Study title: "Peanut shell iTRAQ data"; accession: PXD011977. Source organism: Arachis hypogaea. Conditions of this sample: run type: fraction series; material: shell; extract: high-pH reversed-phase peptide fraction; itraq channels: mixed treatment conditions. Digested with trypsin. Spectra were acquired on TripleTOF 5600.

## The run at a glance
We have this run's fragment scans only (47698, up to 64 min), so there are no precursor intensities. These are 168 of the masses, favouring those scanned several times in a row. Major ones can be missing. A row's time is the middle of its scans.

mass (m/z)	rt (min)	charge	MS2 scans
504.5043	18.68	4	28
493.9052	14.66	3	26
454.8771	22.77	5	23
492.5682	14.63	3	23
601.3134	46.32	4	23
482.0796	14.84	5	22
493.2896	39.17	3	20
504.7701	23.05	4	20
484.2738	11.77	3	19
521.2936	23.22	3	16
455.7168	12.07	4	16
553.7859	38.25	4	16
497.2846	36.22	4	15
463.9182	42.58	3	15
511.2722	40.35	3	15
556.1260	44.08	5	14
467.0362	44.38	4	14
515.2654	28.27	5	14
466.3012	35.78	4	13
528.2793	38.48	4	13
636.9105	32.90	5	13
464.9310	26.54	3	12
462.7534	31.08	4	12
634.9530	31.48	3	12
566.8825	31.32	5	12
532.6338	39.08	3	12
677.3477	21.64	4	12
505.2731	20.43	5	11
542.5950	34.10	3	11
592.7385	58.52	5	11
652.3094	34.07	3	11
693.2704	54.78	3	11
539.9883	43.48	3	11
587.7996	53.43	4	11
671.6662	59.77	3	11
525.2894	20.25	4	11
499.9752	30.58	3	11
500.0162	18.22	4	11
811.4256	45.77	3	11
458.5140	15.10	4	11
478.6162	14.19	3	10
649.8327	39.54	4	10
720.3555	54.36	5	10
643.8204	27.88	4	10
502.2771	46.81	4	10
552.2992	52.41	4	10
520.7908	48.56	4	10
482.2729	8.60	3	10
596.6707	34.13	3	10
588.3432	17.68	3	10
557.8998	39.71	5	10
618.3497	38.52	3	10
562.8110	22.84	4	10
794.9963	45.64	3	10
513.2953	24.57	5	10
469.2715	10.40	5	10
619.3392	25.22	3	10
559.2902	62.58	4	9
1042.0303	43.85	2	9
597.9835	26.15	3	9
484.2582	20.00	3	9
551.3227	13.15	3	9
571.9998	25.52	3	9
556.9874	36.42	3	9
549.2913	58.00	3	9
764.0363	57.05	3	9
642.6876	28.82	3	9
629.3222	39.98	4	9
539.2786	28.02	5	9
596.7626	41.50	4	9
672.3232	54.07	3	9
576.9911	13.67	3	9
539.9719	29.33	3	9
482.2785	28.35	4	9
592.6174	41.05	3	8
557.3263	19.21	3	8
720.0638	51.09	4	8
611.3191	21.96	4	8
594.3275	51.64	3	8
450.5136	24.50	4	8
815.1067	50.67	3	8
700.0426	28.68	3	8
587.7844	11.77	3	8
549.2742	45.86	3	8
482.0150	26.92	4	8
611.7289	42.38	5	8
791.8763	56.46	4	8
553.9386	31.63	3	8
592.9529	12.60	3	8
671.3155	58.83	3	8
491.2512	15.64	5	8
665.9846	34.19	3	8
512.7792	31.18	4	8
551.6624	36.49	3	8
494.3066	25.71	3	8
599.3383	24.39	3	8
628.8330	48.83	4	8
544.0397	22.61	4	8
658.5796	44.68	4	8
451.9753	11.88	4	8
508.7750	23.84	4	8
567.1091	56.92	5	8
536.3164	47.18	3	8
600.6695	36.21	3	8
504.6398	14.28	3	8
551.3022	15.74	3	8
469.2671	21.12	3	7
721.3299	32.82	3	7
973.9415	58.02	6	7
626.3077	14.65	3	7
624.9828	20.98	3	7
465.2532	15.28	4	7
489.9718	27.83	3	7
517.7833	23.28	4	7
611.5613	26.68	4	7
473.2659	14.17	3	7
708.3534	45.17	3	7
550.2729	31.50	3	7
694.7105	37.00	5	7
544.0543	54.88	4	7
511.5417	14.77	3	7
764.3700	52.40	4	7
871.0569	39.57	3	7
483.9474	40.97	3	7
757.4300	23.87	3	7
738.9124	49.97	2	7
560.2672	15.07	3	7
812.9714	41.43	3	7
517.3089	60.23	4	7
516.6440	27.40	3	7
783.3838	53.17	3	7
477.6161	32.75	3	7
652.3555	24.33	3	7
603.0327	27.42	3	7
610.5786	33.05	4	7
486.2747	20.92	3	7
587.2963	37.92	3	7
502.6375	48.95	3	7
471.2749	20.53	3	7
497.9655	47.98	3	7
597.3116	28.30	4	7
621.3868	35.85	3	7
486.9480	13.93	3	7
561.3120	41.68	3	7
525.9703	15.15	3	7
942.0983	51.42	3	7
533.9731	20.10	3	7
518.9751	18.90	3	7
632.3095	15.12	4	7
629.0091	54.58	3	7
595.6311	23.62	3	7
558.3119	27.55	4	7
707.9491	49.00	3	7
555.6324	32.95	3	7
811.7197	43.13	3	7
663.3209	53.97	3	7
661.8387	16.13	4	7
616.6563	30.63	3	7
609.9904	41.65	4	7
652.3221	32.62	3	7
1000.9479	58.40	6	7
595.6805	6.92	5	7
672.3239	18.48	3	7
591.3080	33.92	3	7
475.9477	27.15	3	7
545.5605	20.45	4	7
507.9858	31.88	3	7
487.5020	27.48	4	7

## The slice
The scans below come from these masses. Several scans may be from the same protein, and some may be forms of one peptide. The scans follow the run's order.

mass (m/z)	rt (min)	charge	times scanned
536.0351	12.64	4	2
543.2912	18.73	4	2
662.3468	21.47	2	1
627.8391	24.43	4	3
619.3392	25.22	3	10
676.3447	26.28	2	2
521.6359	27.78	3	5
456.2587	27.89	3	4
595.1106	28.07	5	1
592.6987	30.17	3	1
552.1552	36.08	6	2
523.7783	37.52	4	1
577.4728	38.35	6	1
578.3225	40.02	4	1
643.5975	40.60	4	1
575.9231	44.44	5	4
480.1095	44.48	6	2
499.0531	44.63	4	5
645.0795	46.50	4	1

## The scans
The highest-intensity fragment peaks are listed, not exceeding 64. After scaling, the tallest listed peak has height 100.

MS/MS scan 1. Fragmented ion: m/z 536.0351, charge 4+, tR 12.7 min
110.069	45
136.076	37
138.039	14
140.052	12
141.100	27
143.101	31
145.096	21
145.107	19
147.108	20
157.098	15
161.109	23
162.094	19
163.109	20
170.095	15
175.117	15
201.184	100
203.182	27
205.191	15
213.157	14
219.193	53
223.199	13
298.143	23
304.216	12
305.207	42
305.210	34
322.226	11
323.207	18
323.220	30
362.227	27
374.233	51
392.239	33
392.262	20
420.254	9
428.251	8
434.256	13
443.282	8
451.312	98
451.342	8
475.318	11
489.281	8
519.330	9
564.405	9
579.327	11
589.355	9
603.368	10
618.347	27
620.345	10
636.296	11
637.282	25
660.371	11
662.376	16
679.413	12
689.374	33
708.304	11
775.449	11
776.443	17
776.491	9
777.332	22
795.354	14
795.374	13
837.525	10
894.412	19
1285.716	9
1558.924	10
Best match: [iTRAQ8plex]-GC[Carbamidomethyl]DASVLVASTPNNK[iTRAQ8plex]
Match confidence: 99%
Explained peaks: 451.312 y1; 776.443 y4; 362.227 b1; 637.282 b3; 708.304 b4; 795.354 b5; 894.412 b6; 662.376 y3-NH3; 777.332 b5-H2O; 305.207 intact tag

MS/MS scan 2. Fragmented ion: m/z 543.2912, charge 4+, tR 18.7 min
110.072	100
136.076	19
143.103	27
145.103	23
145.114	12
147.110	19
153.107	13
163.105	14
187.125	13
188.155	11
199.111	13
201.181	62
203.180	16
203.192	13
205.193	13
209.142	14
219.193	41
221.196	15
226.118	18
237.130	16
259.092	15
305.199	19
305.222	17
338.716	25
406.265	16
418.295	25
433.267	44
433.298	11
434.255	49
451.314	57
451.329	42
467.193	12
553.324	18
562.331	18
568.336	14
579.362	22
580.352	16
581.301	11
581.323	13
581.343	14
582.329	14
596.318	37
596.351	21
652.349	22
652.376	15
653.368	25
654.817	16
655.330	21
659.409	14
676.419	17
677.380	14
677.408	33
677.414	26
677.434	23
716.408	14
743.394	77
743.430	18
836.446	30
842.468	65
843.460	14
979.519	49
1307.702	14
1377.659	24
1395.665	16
Best match: [iTRAQ8plex]-QYFVHVDDSVPQK[iTRAQ8plex]
Match confidence: 99%
Explained peaks: 451.314 y1; 579.362 y2; 676.419 y3; 338.716 y3^2; 596.318 y8^2; 433.267 b1; 743.394 b3; 842.468 b4; 979.519 b5; 654.817 b8^2; 1395.665 b9; 433.298 y1-H2O; 562.331 y2-NH3; 659.409 y3-NH3; 1377.659 b9-H2O; 568.336 a2; 226.118 PQ internal; 237.130 VH internal; 110.072 immonium H; 136.076 immonium Y; 655.330 b8^2 isotope; 843.460 b4 isotope

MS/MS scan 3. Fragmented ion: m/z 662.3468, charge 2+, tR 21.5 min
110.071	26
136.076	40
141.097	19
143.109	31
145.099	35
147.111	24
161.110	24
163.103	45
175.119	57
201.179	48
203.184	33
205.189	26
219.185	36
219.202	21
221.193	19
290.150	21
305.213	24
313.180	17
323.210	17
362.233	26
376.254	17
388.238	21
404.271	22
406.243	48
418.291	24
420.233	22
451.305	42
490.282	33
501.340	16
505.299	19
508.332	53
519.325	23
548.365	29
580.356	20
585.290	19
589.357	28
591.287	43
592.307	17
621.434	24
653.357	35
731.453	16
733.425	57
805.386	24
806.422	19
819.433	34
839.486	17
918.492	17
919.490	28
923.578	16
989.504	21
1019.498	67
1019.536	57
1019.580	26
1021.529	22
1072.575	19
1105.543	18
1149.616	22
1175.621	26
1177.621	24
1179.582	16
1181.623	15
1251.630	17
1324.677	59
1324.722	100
Best match: [iTRAQ8plex]-TLVDMAVDR
Match confidence: 99%
Explained peaks: 175.119 y1; 290.150 y2; 591.287 y5; 805.386 y7; 918.492 y8; 519.325 b2; 733.425 b4; 1149.616 b8; 501.340 b2-H2O; 653.357 p-H2O^2; 305.213 intact tag

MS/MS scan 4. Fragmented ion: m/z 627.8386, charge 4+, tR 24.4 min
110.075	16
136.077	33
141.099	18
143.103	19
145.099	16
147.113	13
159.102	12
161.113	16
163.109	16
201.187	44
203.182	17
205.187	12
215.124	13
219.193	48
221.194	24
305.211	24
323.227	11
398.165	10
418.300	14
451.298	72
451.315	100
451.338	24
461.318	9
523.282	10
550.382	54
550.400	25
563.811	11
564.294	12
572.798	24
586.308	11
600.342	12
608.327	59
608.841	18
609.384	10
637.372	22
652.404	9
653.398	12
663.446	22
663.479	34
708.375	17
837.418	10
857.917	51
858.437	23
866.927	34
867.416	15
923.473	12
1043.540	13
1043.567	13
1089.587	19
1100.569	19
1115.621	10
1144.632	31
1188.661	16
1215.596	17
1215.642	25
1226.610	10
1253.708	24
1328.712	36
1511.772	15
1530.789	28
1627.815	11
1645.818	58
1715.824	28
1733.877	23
Best match: [iTRAQ8plex]-GERPMPATALSDDSILVK[iTRAQ8plex]
Match confidence: 99%
Explained peaks: 451.315 y1; 550.382 y2; 663.479 y3; 1043.567 b7; 1144.632 b8; 572.798 b8^2; 1215.642 b9; 608.327 b9^2; 1328.712 b10; 708.375 b11^2; 1530.789 b12; 1645.818 b13; 866.927 b14^2; 923.473 b15^2; 858.437 b5-NH3; 563.811 b8-H2O^2; 564.294 b8-NH3^2; 1627.815 b13-H2O; 1715.824 b14-NH3; 857.917 b14-H2O^2; 305.211 intact tag; 867.416 b14^2 isotope

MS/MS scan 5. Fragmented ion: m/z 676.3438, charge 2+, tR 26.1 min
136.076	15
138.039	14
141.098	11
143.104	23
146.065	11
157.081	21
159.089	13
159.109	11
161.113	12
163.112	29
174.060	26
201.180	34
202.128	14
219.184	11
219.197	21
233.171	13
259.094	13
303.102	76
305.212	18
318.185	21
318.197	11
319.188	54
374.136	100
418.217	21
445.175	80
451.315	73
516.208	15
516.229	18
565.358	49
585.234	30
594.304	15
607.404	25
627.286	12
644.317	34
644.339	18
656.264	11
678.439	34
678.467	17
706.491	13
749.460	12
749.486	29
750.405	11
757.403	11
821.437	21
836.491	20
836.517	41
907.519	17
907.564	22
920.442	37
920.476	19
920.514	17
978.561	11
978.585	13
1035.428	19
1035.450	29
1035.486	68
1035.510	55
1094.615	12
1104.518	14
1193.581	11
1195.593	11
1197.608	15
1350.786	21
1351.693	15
Best match: [Acetyl]-MEAAASALNK[iTRAQ8plex]
Match confidence: 99%
Explained peaks: 451.315 y1; 565.358 y2; 678.439 y3; 749.486 y4; 836.517 y5; 907.564 y6; 978.585 y7; 174.060 b1; 303.102 b2; 374.136 b3; 445.175 b4; 516.208 b5; 585.234 b6-H2O; 656.264 b7-H2O; 146.065 a1; 305.212 intact tag

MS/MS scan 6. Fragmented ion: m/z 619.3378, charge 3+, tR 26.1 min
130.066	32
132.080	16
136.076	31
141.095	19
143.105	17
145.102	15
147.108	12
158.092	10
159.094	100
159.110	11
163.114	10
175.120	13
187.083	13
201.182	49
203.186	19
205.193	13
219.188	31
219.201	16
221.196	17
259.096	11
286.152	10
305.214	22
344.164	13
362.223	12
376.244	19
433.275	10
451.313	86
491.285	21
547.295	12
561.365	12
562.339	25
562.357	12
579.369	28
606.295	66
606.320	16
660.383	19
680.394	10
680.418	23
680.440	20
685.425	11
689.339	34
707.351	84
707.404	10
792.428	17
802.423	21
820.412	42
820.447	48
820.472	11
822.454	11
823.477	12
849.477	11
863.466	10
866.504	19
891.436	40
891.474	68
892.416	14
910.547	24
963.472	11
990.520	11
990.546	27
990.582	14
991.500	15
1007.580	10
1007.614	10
Best match: [iTRAQ8plex]-GEDTLAVWTQK[iTRAQ8plex]
Match confidence: 99%
Explained peaks: 451.313 y1; 579.369 y2; 680.418 y3; 866.504 y4; 362.223 b1; 491.285 b2; 606.295 b3; 707.351 b4; 820.447 b5; 891.474 b6; 990.546 b7; 561.365 y2-H2O; 562.357 y2-NH3; 849.477 y4-NH3; 689.339 b4-H2O; 802.423 b5-H2O; 863.466 a6; 286.152 VW internal; 159.094 immonium W; 305.214 intact tag

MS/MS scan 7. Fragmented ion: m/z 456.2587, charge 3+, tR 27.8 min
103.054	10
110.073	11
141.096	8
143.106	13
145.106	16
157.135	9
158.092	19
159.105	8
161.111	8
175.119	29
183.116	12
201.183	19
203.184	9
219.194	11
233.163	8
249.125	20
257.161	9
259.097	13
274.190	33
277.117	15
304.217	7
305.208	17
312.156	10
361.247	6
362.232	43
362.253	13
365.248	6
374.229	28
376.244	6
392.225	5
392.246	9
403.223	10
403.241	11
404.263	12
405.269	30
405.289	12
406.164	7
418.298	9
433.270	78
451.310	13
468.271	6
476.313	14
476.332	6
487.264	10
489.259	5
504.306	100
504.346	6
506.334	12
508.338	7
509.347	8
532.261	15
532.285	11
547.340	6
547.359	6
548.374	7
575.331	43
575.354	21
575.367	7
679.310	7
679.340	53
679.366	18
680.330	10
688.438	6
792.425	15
Best match: [iTRAQ8plex]-GAAAIFEEVR
Match confidence: 99%
Explained peaks: 175.119 y1; 274.190 y2; 403.223 y3; 532.261 y4; 679.340 y5; 792.425 y6; 362.232 b1; 433.270 b2; 504.306 b3; 575.354 b4; 688.438 b5; 158.092 y1-NH3; 257.161 y2-NH3; 405.269 a2; 476.313 a3; 249.125 FE-CO internal; 277.117 FE internal; 406.164 FEE internal; 305.208 intact tag

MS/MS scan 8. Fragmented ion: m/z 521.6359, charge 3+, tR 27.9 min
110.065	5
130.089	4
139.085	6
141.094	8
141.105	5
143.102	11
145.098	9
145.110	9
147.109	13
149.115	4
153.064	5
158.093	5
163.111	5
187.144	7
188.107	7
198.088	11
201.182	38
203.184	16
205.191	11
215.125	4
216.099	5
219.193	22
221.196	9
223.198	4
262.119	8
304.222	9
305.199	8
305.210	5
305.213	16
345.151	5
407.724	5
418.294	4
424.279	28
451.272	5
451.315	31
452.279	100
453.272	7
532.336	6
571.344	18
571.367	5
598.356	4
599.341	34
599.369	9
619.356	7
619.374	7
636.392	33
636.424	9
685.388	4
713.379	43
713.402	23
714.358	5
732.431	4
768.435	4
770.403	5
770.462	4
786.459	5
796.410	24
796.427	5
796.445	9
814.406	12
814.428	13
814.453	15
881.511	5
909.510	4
Best match: [iTRAQ8plex]-FFNTLNAK[iTRAQ8plex]
Match confidence: 99%
Explained peaks: 451.315 y1; 636.392 y3; 452.279 b1; 599.341 b2; 713.402 b3; 814.428 b4; 619.374 y3-NH3; 732.431 y4-NH3; 796.427 b4-H2O; 909.510 b5-H2O; 424.279 a1; 571.344 a2; 685.388 a3; 305.210 intact tag

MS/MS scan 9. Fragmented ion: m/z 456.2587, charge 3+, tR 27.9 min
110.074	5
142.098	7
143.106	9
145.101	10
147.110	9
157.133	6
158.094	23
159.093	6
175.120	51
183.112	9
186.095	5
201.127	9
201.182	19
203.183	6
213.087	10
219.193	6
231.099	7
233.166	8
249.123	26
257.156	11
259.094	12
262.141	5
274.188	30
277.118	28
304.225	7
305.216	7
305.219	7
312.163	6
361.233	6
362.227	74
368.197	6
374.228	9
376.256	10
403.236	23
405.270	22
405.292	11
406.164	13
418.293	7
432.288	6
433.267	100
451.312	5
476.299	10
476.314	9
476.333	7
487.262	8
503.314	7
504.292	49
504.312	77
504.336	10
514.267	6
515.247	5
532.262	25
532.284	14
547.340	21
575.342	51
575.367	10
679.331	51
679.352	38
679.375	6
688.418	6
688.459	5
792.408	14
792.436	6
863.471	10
Same precursor as scan 7 and at about the same time. Recurring here: that scan's b2, b3, b4, y1, y2, y4, y5 and y6.
Best match: [iTRAQ8plex]-GAAAIFEEVR
Match confidence: 99%
Explained peaks: 175.120 y1; 274.188 y2; 403.236 y3; 532.262 y4; 679.331 y5; 792.436 y6; 863.471 y7; 362.227 b1; 433.267 b2; 504.312 b3; 575.342 b4; 688.418 b5; 158.094 y1-NH3; 257.156 y2-NH3; 514.267 y4-H2O; 515.247 y4-NH3; 405.270 a2; 476.314 a3; 231.099 EE-CO internal; 249.123 FE-CO internal; 259.094 EE internal; 277.118 FE internal; 406.164 FEE internal; 305.216 intact tag

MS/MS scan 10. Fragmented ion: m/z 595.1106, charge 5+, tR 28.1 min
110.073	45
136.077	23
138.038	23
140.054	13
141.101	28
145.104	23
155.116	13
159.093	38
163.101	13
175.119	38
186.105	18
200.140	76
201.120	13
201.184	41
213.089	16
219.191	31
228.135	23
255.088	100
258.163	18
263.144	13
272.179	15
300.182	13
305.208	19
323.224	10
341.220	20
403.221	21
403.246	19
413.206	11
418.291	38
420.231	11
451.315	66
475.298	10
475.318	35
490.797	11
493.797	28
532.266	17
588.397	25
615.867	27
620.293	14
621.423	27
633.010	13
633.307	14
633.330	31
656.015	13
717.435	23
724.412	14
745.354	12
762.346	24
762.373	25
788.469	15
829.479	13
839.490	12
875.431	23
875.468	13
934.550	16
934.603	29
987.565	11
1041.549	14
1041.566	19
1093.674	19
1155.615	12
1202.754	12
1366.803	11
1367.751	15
Best match: [iTRAQ8plex]-K[iTRAQ8plex]ENLHHIWDDSIIETEVER
Match confidence: 99%
Explained peaks: 175.119 y1; 403.221 y3; 532.266 y4; 633.330 y5; 762.373 y6; 875.431 y7; 490.797 b3^2; 1093.674 b4; 615.867 b5^2; 1367.751 b6; 633.010 b10^3; 745.354 y6-NH3; 110.073 immonium H; 159.093 immonium W; 305.208 intact tag

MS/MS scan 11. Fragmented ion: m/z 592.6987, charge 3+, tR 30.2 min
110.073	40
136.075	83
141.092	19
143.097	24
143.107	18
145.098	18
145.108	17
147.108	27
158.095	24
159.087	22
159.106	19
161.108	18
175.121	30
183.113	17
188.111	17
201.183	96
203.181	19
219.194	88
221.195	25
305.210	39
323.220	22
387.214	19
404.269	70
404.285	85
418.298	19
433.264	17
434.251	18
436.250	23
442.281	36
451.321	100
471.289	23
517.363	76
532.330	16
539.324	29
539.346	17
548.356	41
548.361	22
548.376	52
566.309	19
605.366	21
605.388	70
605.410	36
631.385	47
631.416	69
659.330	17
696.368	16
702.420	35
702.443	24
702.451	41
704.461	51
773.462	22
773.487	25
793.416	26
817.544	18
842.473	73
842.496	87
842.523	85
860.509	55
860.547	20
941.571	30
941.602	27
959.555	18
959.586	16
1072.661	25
Best match: [iTRAQ8plex]-VINAASVIVGPK[iTRAQ8plex]
Match confidence: 99%
Explained peaks: 451.321 y1; 548.376 y2; 605.388 y3; 704.461 y4; 817.544 y5; 404.285 b1; 517.363 b2; 631.416 b3; 702.443 b4; 773.487 b5; 860.509 b6; 959.586 b7; 1072.661 b8; 842.496 b6-H2O; 941.571 b7-H2O; 305.210 intact tag

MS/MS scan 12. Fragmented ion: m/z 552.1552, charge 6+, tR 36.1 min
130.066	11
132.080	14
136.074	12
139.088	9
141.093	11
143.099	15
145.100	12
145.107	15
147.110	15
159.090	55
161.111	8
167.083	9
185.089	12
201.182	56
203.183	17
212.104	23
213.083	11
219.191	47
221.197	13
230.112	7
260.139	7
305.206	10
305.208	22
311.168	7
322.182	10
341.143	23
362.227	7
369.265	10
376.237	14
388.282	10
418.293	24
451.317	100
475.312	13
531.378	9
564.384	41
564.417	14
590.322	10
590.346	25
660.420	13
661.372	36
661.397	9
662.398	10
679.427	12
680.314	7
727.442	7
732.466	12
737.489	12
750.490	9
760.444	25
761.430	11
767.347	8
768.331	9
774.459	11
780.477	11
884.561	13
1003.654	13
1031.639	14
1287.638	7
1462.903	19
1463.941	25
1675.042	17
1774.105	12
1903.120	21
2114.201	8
Best match: [iTRAQ8plex]-K[iTRAQ8plex]FFK[iTRAQ8plex]PNVEPDQLTTWLK[iTRAQ8plex]
Match confidence: 99%
Explained peaks: 451.317 y1; 564.417 y2; 750.490 y3; 737.489 b1; 369.265 b1^2; 884.561 b2; 1031.639 b3; 1463.941 b4; 732.466 b4^2; 1675.042 b6; 1774.105 b7; 1903.120 b8; 1003.654 a3; 662.398 p^5; 311.168 PNV internal; 341.143 PDQ internal; 727.442 FFK[iTRAQ8plex] internal; 159.090 immonium W; 305.208 intact tag
Apparently also in the isolation window: [iTRAQ8plex]-AVDAVITDLK[iTRAQ8plex]/3 at m/z 551.66, with 475.312 b2; 590.346 b3; 661.372 b4; 679.427 y3; 760.444 b5; 780.477 y4

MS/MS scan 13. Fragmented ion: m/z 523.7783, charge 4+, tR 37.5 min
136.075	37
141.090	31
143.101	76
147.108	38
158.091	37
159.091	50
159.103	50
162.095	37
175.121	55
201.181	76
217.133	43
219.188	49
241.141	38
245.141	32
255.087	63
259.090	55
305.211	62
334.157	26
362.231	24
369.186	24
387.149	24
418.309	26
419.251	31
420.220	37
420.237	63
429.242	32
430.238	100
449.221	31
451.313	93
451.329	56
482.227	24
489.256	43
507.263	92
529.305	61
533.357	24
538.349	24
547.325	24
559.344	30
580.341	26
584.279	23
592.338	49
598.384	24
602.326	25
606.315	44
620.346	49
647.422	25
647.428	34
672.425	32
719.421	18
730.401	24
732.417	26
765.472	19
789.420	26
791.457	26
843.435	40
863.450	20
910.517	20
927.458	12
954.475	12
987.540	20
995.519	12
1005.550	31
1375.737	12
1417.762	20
Best match: [iTRAQ8plex]-DSIVATGGPFWQVPTGR
Match confidence: 99%
Explained peaks: 175.121 y1; 430.238 y4; 529.305 y5; 843.435 y7; 420.237 b1; 507.263 b2; 620.346 b3; 719.421 b4; 1005.550 b8; 158.091 y1-NH3; 489.256 b2-H2O; 602.326 b3-H2O; 987.540 b8-H2O; 1417.762 b11-H2O; 592.338 a3; 159.091 immonium W; 305.211 intact tag

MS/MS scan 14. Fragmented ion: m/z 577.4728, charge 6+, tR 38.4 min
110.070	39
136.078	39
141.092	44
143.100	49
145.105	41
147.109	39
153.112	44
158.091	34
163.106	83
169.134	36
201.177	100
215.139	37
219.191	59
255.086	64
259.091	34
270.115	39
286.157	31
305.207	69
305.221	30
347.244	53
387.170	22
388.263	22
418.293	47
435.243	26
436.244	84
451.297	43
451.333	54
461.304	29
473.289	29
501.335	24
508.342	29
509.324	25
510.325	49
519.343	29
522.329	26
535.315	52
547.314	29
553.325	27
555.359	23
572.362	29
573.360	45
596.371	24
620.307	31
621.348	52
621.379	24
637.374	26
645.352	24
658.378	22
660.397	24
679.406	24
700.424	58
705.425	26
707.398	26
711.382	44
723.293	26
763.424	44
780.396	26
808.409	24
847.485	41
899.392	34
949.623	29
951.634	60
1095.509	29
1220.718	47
Best match: unknown

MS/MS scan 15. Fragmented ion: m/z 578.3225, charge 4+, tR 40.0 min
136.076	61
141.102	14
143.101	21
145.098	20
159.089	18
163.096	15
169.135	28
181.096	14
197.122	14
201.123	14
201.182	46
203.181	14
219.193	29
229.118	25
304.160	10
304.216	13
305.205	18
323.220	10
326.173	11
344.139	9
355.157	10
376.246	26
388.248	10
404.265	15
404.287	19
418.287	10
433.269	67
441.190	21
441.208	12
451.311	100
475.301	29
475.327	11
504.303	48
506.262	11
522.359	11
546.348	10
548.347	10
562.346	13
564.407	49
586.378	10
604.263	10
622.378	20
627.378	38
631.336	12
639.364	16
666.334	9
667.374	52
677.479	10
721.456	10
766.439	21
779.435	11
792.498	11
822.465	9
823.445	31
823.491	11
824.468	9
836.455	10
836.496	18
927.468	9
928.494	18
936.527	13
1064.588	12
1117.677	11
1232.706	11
Best match: [iTRAQ8plex]-QAYVGLQEPVEDLLK[iTRAQ8plex]
Match confidence: 99%
Explained peaks: 451.311 y1; 564.407 y2; 677.479 y3; 792.498 y4; 1117.677 y7; 822.465 y12^2; 433.269 b1; 504.303 b2; 667.374 b3; 766.439 b4; 823.445 b5; 936.527 b6; 1064.588 b7; 388.248 y4-NH3^2; 639.364 a3; 169.135 PV-CO internal; 197.122 PV internal; 201.123 VE-CO internal; 229.118 VE internal; 326.173 EPV internal; 344.139 VED internal; 355.157 QEP internal; 441.190 PVED internal; 136.076 immonium Y; 305.205 intact tag

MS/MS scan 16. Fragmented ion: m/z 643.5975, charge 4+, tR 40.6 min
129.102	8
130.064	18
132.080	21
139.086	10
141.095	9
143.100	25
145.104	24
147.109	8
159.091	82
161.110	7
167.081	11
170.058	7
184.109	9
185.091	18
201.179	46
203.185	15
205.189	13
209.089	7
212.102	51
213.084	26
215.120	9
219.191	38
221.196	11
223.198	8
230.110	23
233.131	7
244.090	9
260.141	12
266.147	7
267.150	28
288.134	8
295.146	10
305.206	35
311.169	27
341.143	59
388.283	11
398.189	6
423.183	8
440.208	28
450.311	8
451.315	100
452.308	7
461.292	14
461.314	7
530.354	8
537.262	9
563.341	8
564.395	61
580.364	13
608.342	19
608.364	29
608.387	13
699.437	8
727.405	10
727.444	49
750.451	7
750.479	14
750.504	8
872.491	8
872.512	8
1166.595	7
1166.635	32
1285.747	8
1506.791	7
Best match: FFK[iTRAQ8plex]PNVEPDQLTTWLK[iTRAQ8plex]
Match confidence: 90%
Explained peaks: 451.315 y1; 564.395 y2; 750.479 y3; 295.146 b2; 727.444 b3; 1166.635 b7; 1506.791 b10; 267.150 a2; 699.437 a3; 311.169 PNV internal; 341.143 PDQ internal; 440.208 PNVE internal; 537.262 PNVEP internal; 159.091 immonium W; 305.206 intact tag

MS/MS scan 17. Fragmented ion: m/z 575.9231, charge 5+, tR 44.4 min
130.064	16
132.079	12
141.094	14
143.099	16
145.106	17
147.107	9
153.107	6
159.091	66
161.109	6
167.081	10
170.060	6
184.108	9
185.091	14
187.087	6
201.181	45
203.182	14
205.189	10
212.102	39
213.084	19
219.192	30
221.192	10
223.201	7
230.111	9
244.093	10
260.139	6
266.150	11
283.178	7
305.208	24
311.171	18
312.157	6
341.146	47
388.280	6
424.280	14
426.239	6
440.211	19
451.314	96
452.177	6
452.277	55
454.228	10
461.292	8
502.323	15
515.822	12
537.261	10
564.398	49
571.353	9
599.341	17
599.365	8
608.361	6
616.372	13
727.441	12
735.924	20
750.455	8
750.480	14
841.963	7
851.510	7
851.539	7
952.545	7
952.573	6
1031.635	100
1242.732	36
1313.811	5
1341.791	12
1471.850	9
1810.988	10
Against scan 16, the neutral mass is about 304.22 Da heavier. Recurring here: that scan's y1, y2 and y3. Shifted by that mass: that scan's b10 to 1810.988.
Best match: [iTRAQ8plex]-FFK[iTRAQ8plex]PNVEPDQLTTWLK[iTRAQ8plex]
Match confidence: 99%
Explained peaks: 451.314 y1; 564.398 y2; 750.480 y3; 851.539 y4; 952.573 y5; 452.277 b1; 599.341 b2; 1031.635 b3; 1242.732 b5; 1341.791 b6; 735.924 b7^2; 841.963 b9^2; 1810.988 b10; 424.280 a1; 571.353 a2; 1313.811 a6; 184.108 PN-CO internal; 185.091 PD-CO internal; 212.102 PN internal; 213.084 PD internal; 244.093 DQ internal; 311.171 PNV internal; 341.146 PDQ internal; 440.211 PNVE internal; 454.228 PDQL internal; 537.261 PNVEP internal; 159.091 immonium W; 305.208 intact tag

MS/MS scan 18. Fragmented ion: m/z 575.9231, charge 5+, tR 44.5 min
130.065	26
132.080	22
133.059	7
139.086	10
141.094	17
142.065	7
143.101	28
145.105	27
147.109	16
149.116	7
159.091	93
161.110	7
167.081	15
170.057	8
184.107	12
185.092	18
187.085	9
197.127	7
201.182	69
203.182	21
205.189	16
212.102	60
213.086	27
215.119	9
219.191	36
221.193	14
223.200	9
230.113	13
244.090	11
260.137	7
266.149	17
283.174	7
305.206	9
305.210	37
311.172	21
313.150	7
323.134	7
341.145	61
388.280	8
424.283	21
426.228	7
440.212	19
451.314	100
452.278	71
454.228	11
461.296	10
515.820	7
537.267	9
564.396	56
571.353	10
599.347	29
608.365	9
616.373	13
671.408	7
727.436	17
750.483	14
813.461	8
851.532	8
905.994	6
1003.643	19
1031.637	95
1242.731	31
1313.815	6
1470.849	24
The same precursor as scan 17 and at about the same time. The peaks in common include that scan's b1, b2, b3, b5, y1, y2, y3 and y4.
Best match: [iTRAQ8plex]-FFK[iTRAQ8plex]PNVEPDQLTTWLK[iTRAQ8plex]
Match confidence: 99%
Explained peaks: 451.314 y1; 564.396 y2; 750.483 y3; 851.532 y4; 452.278 b1; 599.347 b2; 1031.637 b3; 1242.731 b5; 671.408 b6^2; 1470.849 b7; 905.994 b10^2; 424.283 a1; 571.353 a2; 1003.643 a3; 184.107 PN-CO internal; 185.092 PD-CO internal; 212.102 PN internal; 213.086 PD internal; 244.090 DQ internal; 311.172 PNV internal; 341.145 PDQ internal; 440.212 PNVE internal; 454.228 PDQL internal; 537.267 PNVEP internal; 159.091 immonium W; 305.210 intact tag

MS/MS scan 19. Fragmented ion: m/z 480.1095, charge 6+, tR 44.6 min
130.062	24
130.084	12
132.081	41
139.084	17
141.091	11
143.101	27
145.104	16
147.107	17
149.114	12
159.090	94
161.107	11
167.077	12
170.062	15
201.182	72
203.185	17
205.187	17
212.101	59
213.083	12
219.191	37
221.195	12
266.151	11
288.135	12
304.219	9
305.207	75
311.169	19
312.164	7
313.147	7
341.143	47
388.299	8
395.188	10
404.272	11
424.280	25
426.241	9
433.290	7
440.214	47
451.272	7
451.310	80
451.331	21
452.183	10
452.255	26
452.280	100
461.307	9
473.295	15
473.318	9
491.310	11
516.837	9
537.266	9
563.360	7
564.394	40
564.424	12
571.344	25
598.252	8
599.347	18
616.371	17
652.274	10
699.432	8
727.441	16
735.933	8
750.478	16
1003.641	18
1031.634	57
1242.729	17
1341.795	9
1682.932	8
Same neutral mass as scan 17, in a different charge state and at about the same time. The peaks in common include scan 17's b2, b3, b5, b6, b7^2, y1, y2 and y3.
Best match: [iTRAQ8plex]-FFK[iTRAQ8plex]PNVEPDQLTTWLK[iTRAQ8plex]
Match confidence: 99%
Explained peaks: 451.310 y1; 564.394 y2; 750.478 y3; 452.280 b1; 599.347 b2; 1031.634 b3; 1242.729 b5; 1341.795 b6; 735.933 b7^2; 1682.932 b9; 727.441 b7-NH3^2; 424.280 a1; 571.344 a2; 1003.641 a3; 311.169 PNV internal; 341.143 PDQ internal; 440.214 PNVE internal; 537.266 PNVEP internal; 159.090 immonium W; 305.207 intact tag

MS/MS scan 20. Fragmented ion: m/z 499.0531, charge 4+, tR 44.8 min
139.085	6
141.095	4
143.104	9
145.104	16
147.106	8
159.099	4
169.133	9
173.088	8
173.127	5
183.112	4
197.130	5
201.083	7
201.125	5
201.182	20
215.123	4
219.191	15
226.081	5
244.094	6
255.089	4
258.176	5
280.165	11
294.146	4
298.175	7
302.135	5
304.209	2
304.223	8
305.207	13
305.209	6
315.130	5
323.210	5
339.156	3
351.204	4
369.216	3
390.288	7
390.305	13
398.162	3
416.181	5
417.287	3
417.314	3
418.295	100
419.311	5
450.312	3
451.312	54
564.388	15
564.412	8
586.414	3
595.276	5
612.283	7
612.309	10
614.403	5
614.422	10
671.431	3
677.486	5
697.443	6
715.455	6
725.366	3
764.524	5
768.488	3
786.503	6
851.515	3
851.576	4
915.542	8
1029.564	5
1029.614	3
Best match: [iTRAQ8plex]-LPVTAENISSLLK[iTRAQ8plex]
Match confidence: 99%
Explained peaks: 451.312 y1; 564.412 y2; 677.486 y3; 764.524 y4; 851.576 y5; 418.295 b1; 614.422 b3; 715.455 b4; 786.503 b5; 915.542 b6; 1029.564 b7; 417.287 y5-H2O^2; 697.443 b4-H2O; 768.488 b5-H2O; 390.305 a1; 586.414 a3; 169.133 PV-CO internal; 173.088 TA internal; 173.127 VT-CO internal; 183.112 VT-H2O internal; 197.130 PV internal; 201.083 AE internal; 201.125 VT internal; 226.081 EN-H2O internal; 244.094 EN internal; 280.165 PVT-H2O internal; 298.175 PVT internal; 302.135 TAE internal; 315.130 AEN internal; 369.216 PVTA internal; 416.181 TAEN internal; 305.209 intact tag

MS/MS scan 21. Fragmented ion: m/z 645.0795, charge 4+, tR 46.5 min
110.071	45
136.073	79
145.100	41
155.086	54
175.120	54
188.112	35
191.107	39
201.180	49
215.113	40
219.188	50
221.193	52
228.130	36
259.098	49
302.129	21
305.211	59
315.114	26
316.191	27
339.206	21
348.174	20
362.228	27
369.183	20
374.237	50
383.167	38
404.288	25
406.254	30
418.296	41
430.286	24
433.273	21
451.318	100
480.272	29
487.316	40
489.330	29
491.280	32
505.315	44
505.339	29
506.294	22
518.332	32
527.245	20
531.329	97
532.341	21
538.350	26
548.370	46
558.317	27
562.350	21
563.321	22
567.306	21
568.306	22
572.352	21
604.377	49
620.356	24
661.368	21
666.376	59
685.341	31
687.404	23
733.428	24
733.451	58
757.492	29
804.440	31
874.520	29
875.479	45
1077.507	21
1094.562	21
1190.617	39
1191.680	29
Best match: [iTRAQ8plex]-SLVEAAC[Carbamidomethyl]PGVVSC[Carbamidomethyl]ADILTLAAR
Match confidence: 90%
Explained peaks: 175.120 y1; 430.286 y4; 531.329 y5; 757.492 y7; 1190.617 y11; 505.339 b2; 604.377 b3; 733.451 b4; 875.479 b6; 487.316 b2-H2O; 315.114 C[Carbamidomethyl]PG internal; 305.211 intact tag; 532.341 y5 isotope

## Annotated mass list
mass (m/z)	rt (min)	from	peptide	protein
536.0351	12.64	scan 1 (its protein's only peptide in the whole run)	[iTRAQ8plex]-GC[Carbamidomethyl]DASVLVASTPNNK[iTRAQ8plex]	Peroxidase (A0A444ZAI4) (rests on one peptide)
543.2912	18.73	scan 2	[iTRAQ8plex]-QYFVHVDDSVPQK[iTRAQ8plex]	PFK
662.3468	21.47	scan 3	[iTRAQ8plex]-TLVDMAVDR	Ribonucleoside-diphosphate reductase (A0A444ZXS7)
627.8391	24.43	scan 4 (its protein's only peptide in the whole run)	[iTRAQ8plex]-GERPMPATALSDDSILVK[iTRAQ8plex]	Protein SIEVE ELEMENT OCCLUSION B (A0A444YT61) (rests on one peptide)
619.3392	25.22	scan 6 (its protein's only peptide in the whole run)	[iTRAQ8plex]-GEDTLAVWTQK[iTRAQ8plex]	Amine oxidase (A0A445AXA0) (rests on one peptide)
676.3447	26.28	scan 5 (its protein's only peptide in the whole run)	[Acetyl]-MEAAASALNK[iTRAQ8plex]	START domain-containing protein (A0A445AVS1) (rests on one peptide)
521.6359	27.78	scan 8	[iTRAQ8plex]-FFNTLNAK[iTRAQ8plex]	Protein disulfide-isomerase (A0A445C9Y8)
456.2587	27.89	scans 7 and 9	[iTRAQ8plex]-GAAAIFEEVR	PFK
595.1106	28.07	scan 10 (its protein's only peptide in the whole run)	[iTRAQ8plex]-K[iTRAQ8plex]ENLHHIWDDSIIETEVER	Aspergillus nuclease S1 (A0A445D038) (rests on one peptide)
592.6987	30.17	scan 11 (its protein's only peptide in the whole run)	[iTRAQ8plex]-VINAASVIVGPK[iTRAQ8plex]	NADH:ubiquinone oxidoreductase intermediate-associated protein 30 domain-containing protein (A0A444XBU1) (rests on one peptide)
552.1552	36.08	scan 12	[iTRAQ8plex]-K[iTRAQ8plex]FFK[iTRAQ8plex]PNVEPDQLTTWLK[iTRAQ8plex]	Protein disulfide-isomerase (A0A445C9Y8)
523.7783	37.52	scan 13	[iTRAQ8plex]-DSIVATGGPFWQVPTGR	Peroxidase (A0A444Y6R0)
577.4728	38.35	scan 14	not assigned	-
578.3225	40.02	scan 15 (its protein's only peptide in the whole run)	[iTRAQ8plex]-QAYVGLQEPVEDLLK[iTRAQ8plex]	Glycosyltransferase (A0A444WZ78) (rests on one peptide)
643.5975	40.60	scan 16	FFK[iTRAQ8plex]PNVEPDQLTTWLK[iTRAQ8plex]	Protein disulfide-isomerase (A0A445C9Y8)
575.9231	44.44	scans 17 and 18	[iTRAQ8plex]-FFK[iTRAQ8plex]PNVEPDQLTTWLK[iTRAQ8plex]	Protein disulfide-isomerase (A0A445C9Y8)
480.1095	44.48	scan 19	[iTRAQ8plex]-FFK[iTRAQ8plex]PNVEPDQLTTWLK[iTRAQ8plex]	Protein disulfide-isomerase (A0A445C9Y8)
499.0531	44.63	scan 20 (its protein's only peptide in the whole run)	[iTRAQ8plex]-LPVTAENISSLLK[iTRAQ8plex]	60S acidic ribosomal protein (A0A445CPM4) (rests on one peptide)
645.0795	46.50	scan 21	[iTRAQ8plex]-SLVEAAC[Carbamidomethyl]PGVVSC[Carbamidomethyl]ADILTLAAR	Peroxidase (A0A444Y6R0)

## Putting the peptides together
- Scans 2, 7 and 9: 2 peptides of ATP-dependent 6-phosphofructokinase (PFK, A0A445D399). These scans cover residues 102-114 and 246-255 of its 542 residues.
- Scans 8, 12, 16, 17, 18 and 19: 3 peptides of Protein disulfide-isomerase (Ahy_A07g033739, A0A445C9Y8). These scans cover residues 266-273 and 340-356 of its 509 residues.
- Scans 13 and 21: 2 peptides of Peroxidase (Ahy_B08g093731, A0A444Y6R0). These scans cover residues 108-146 of its 327 residues.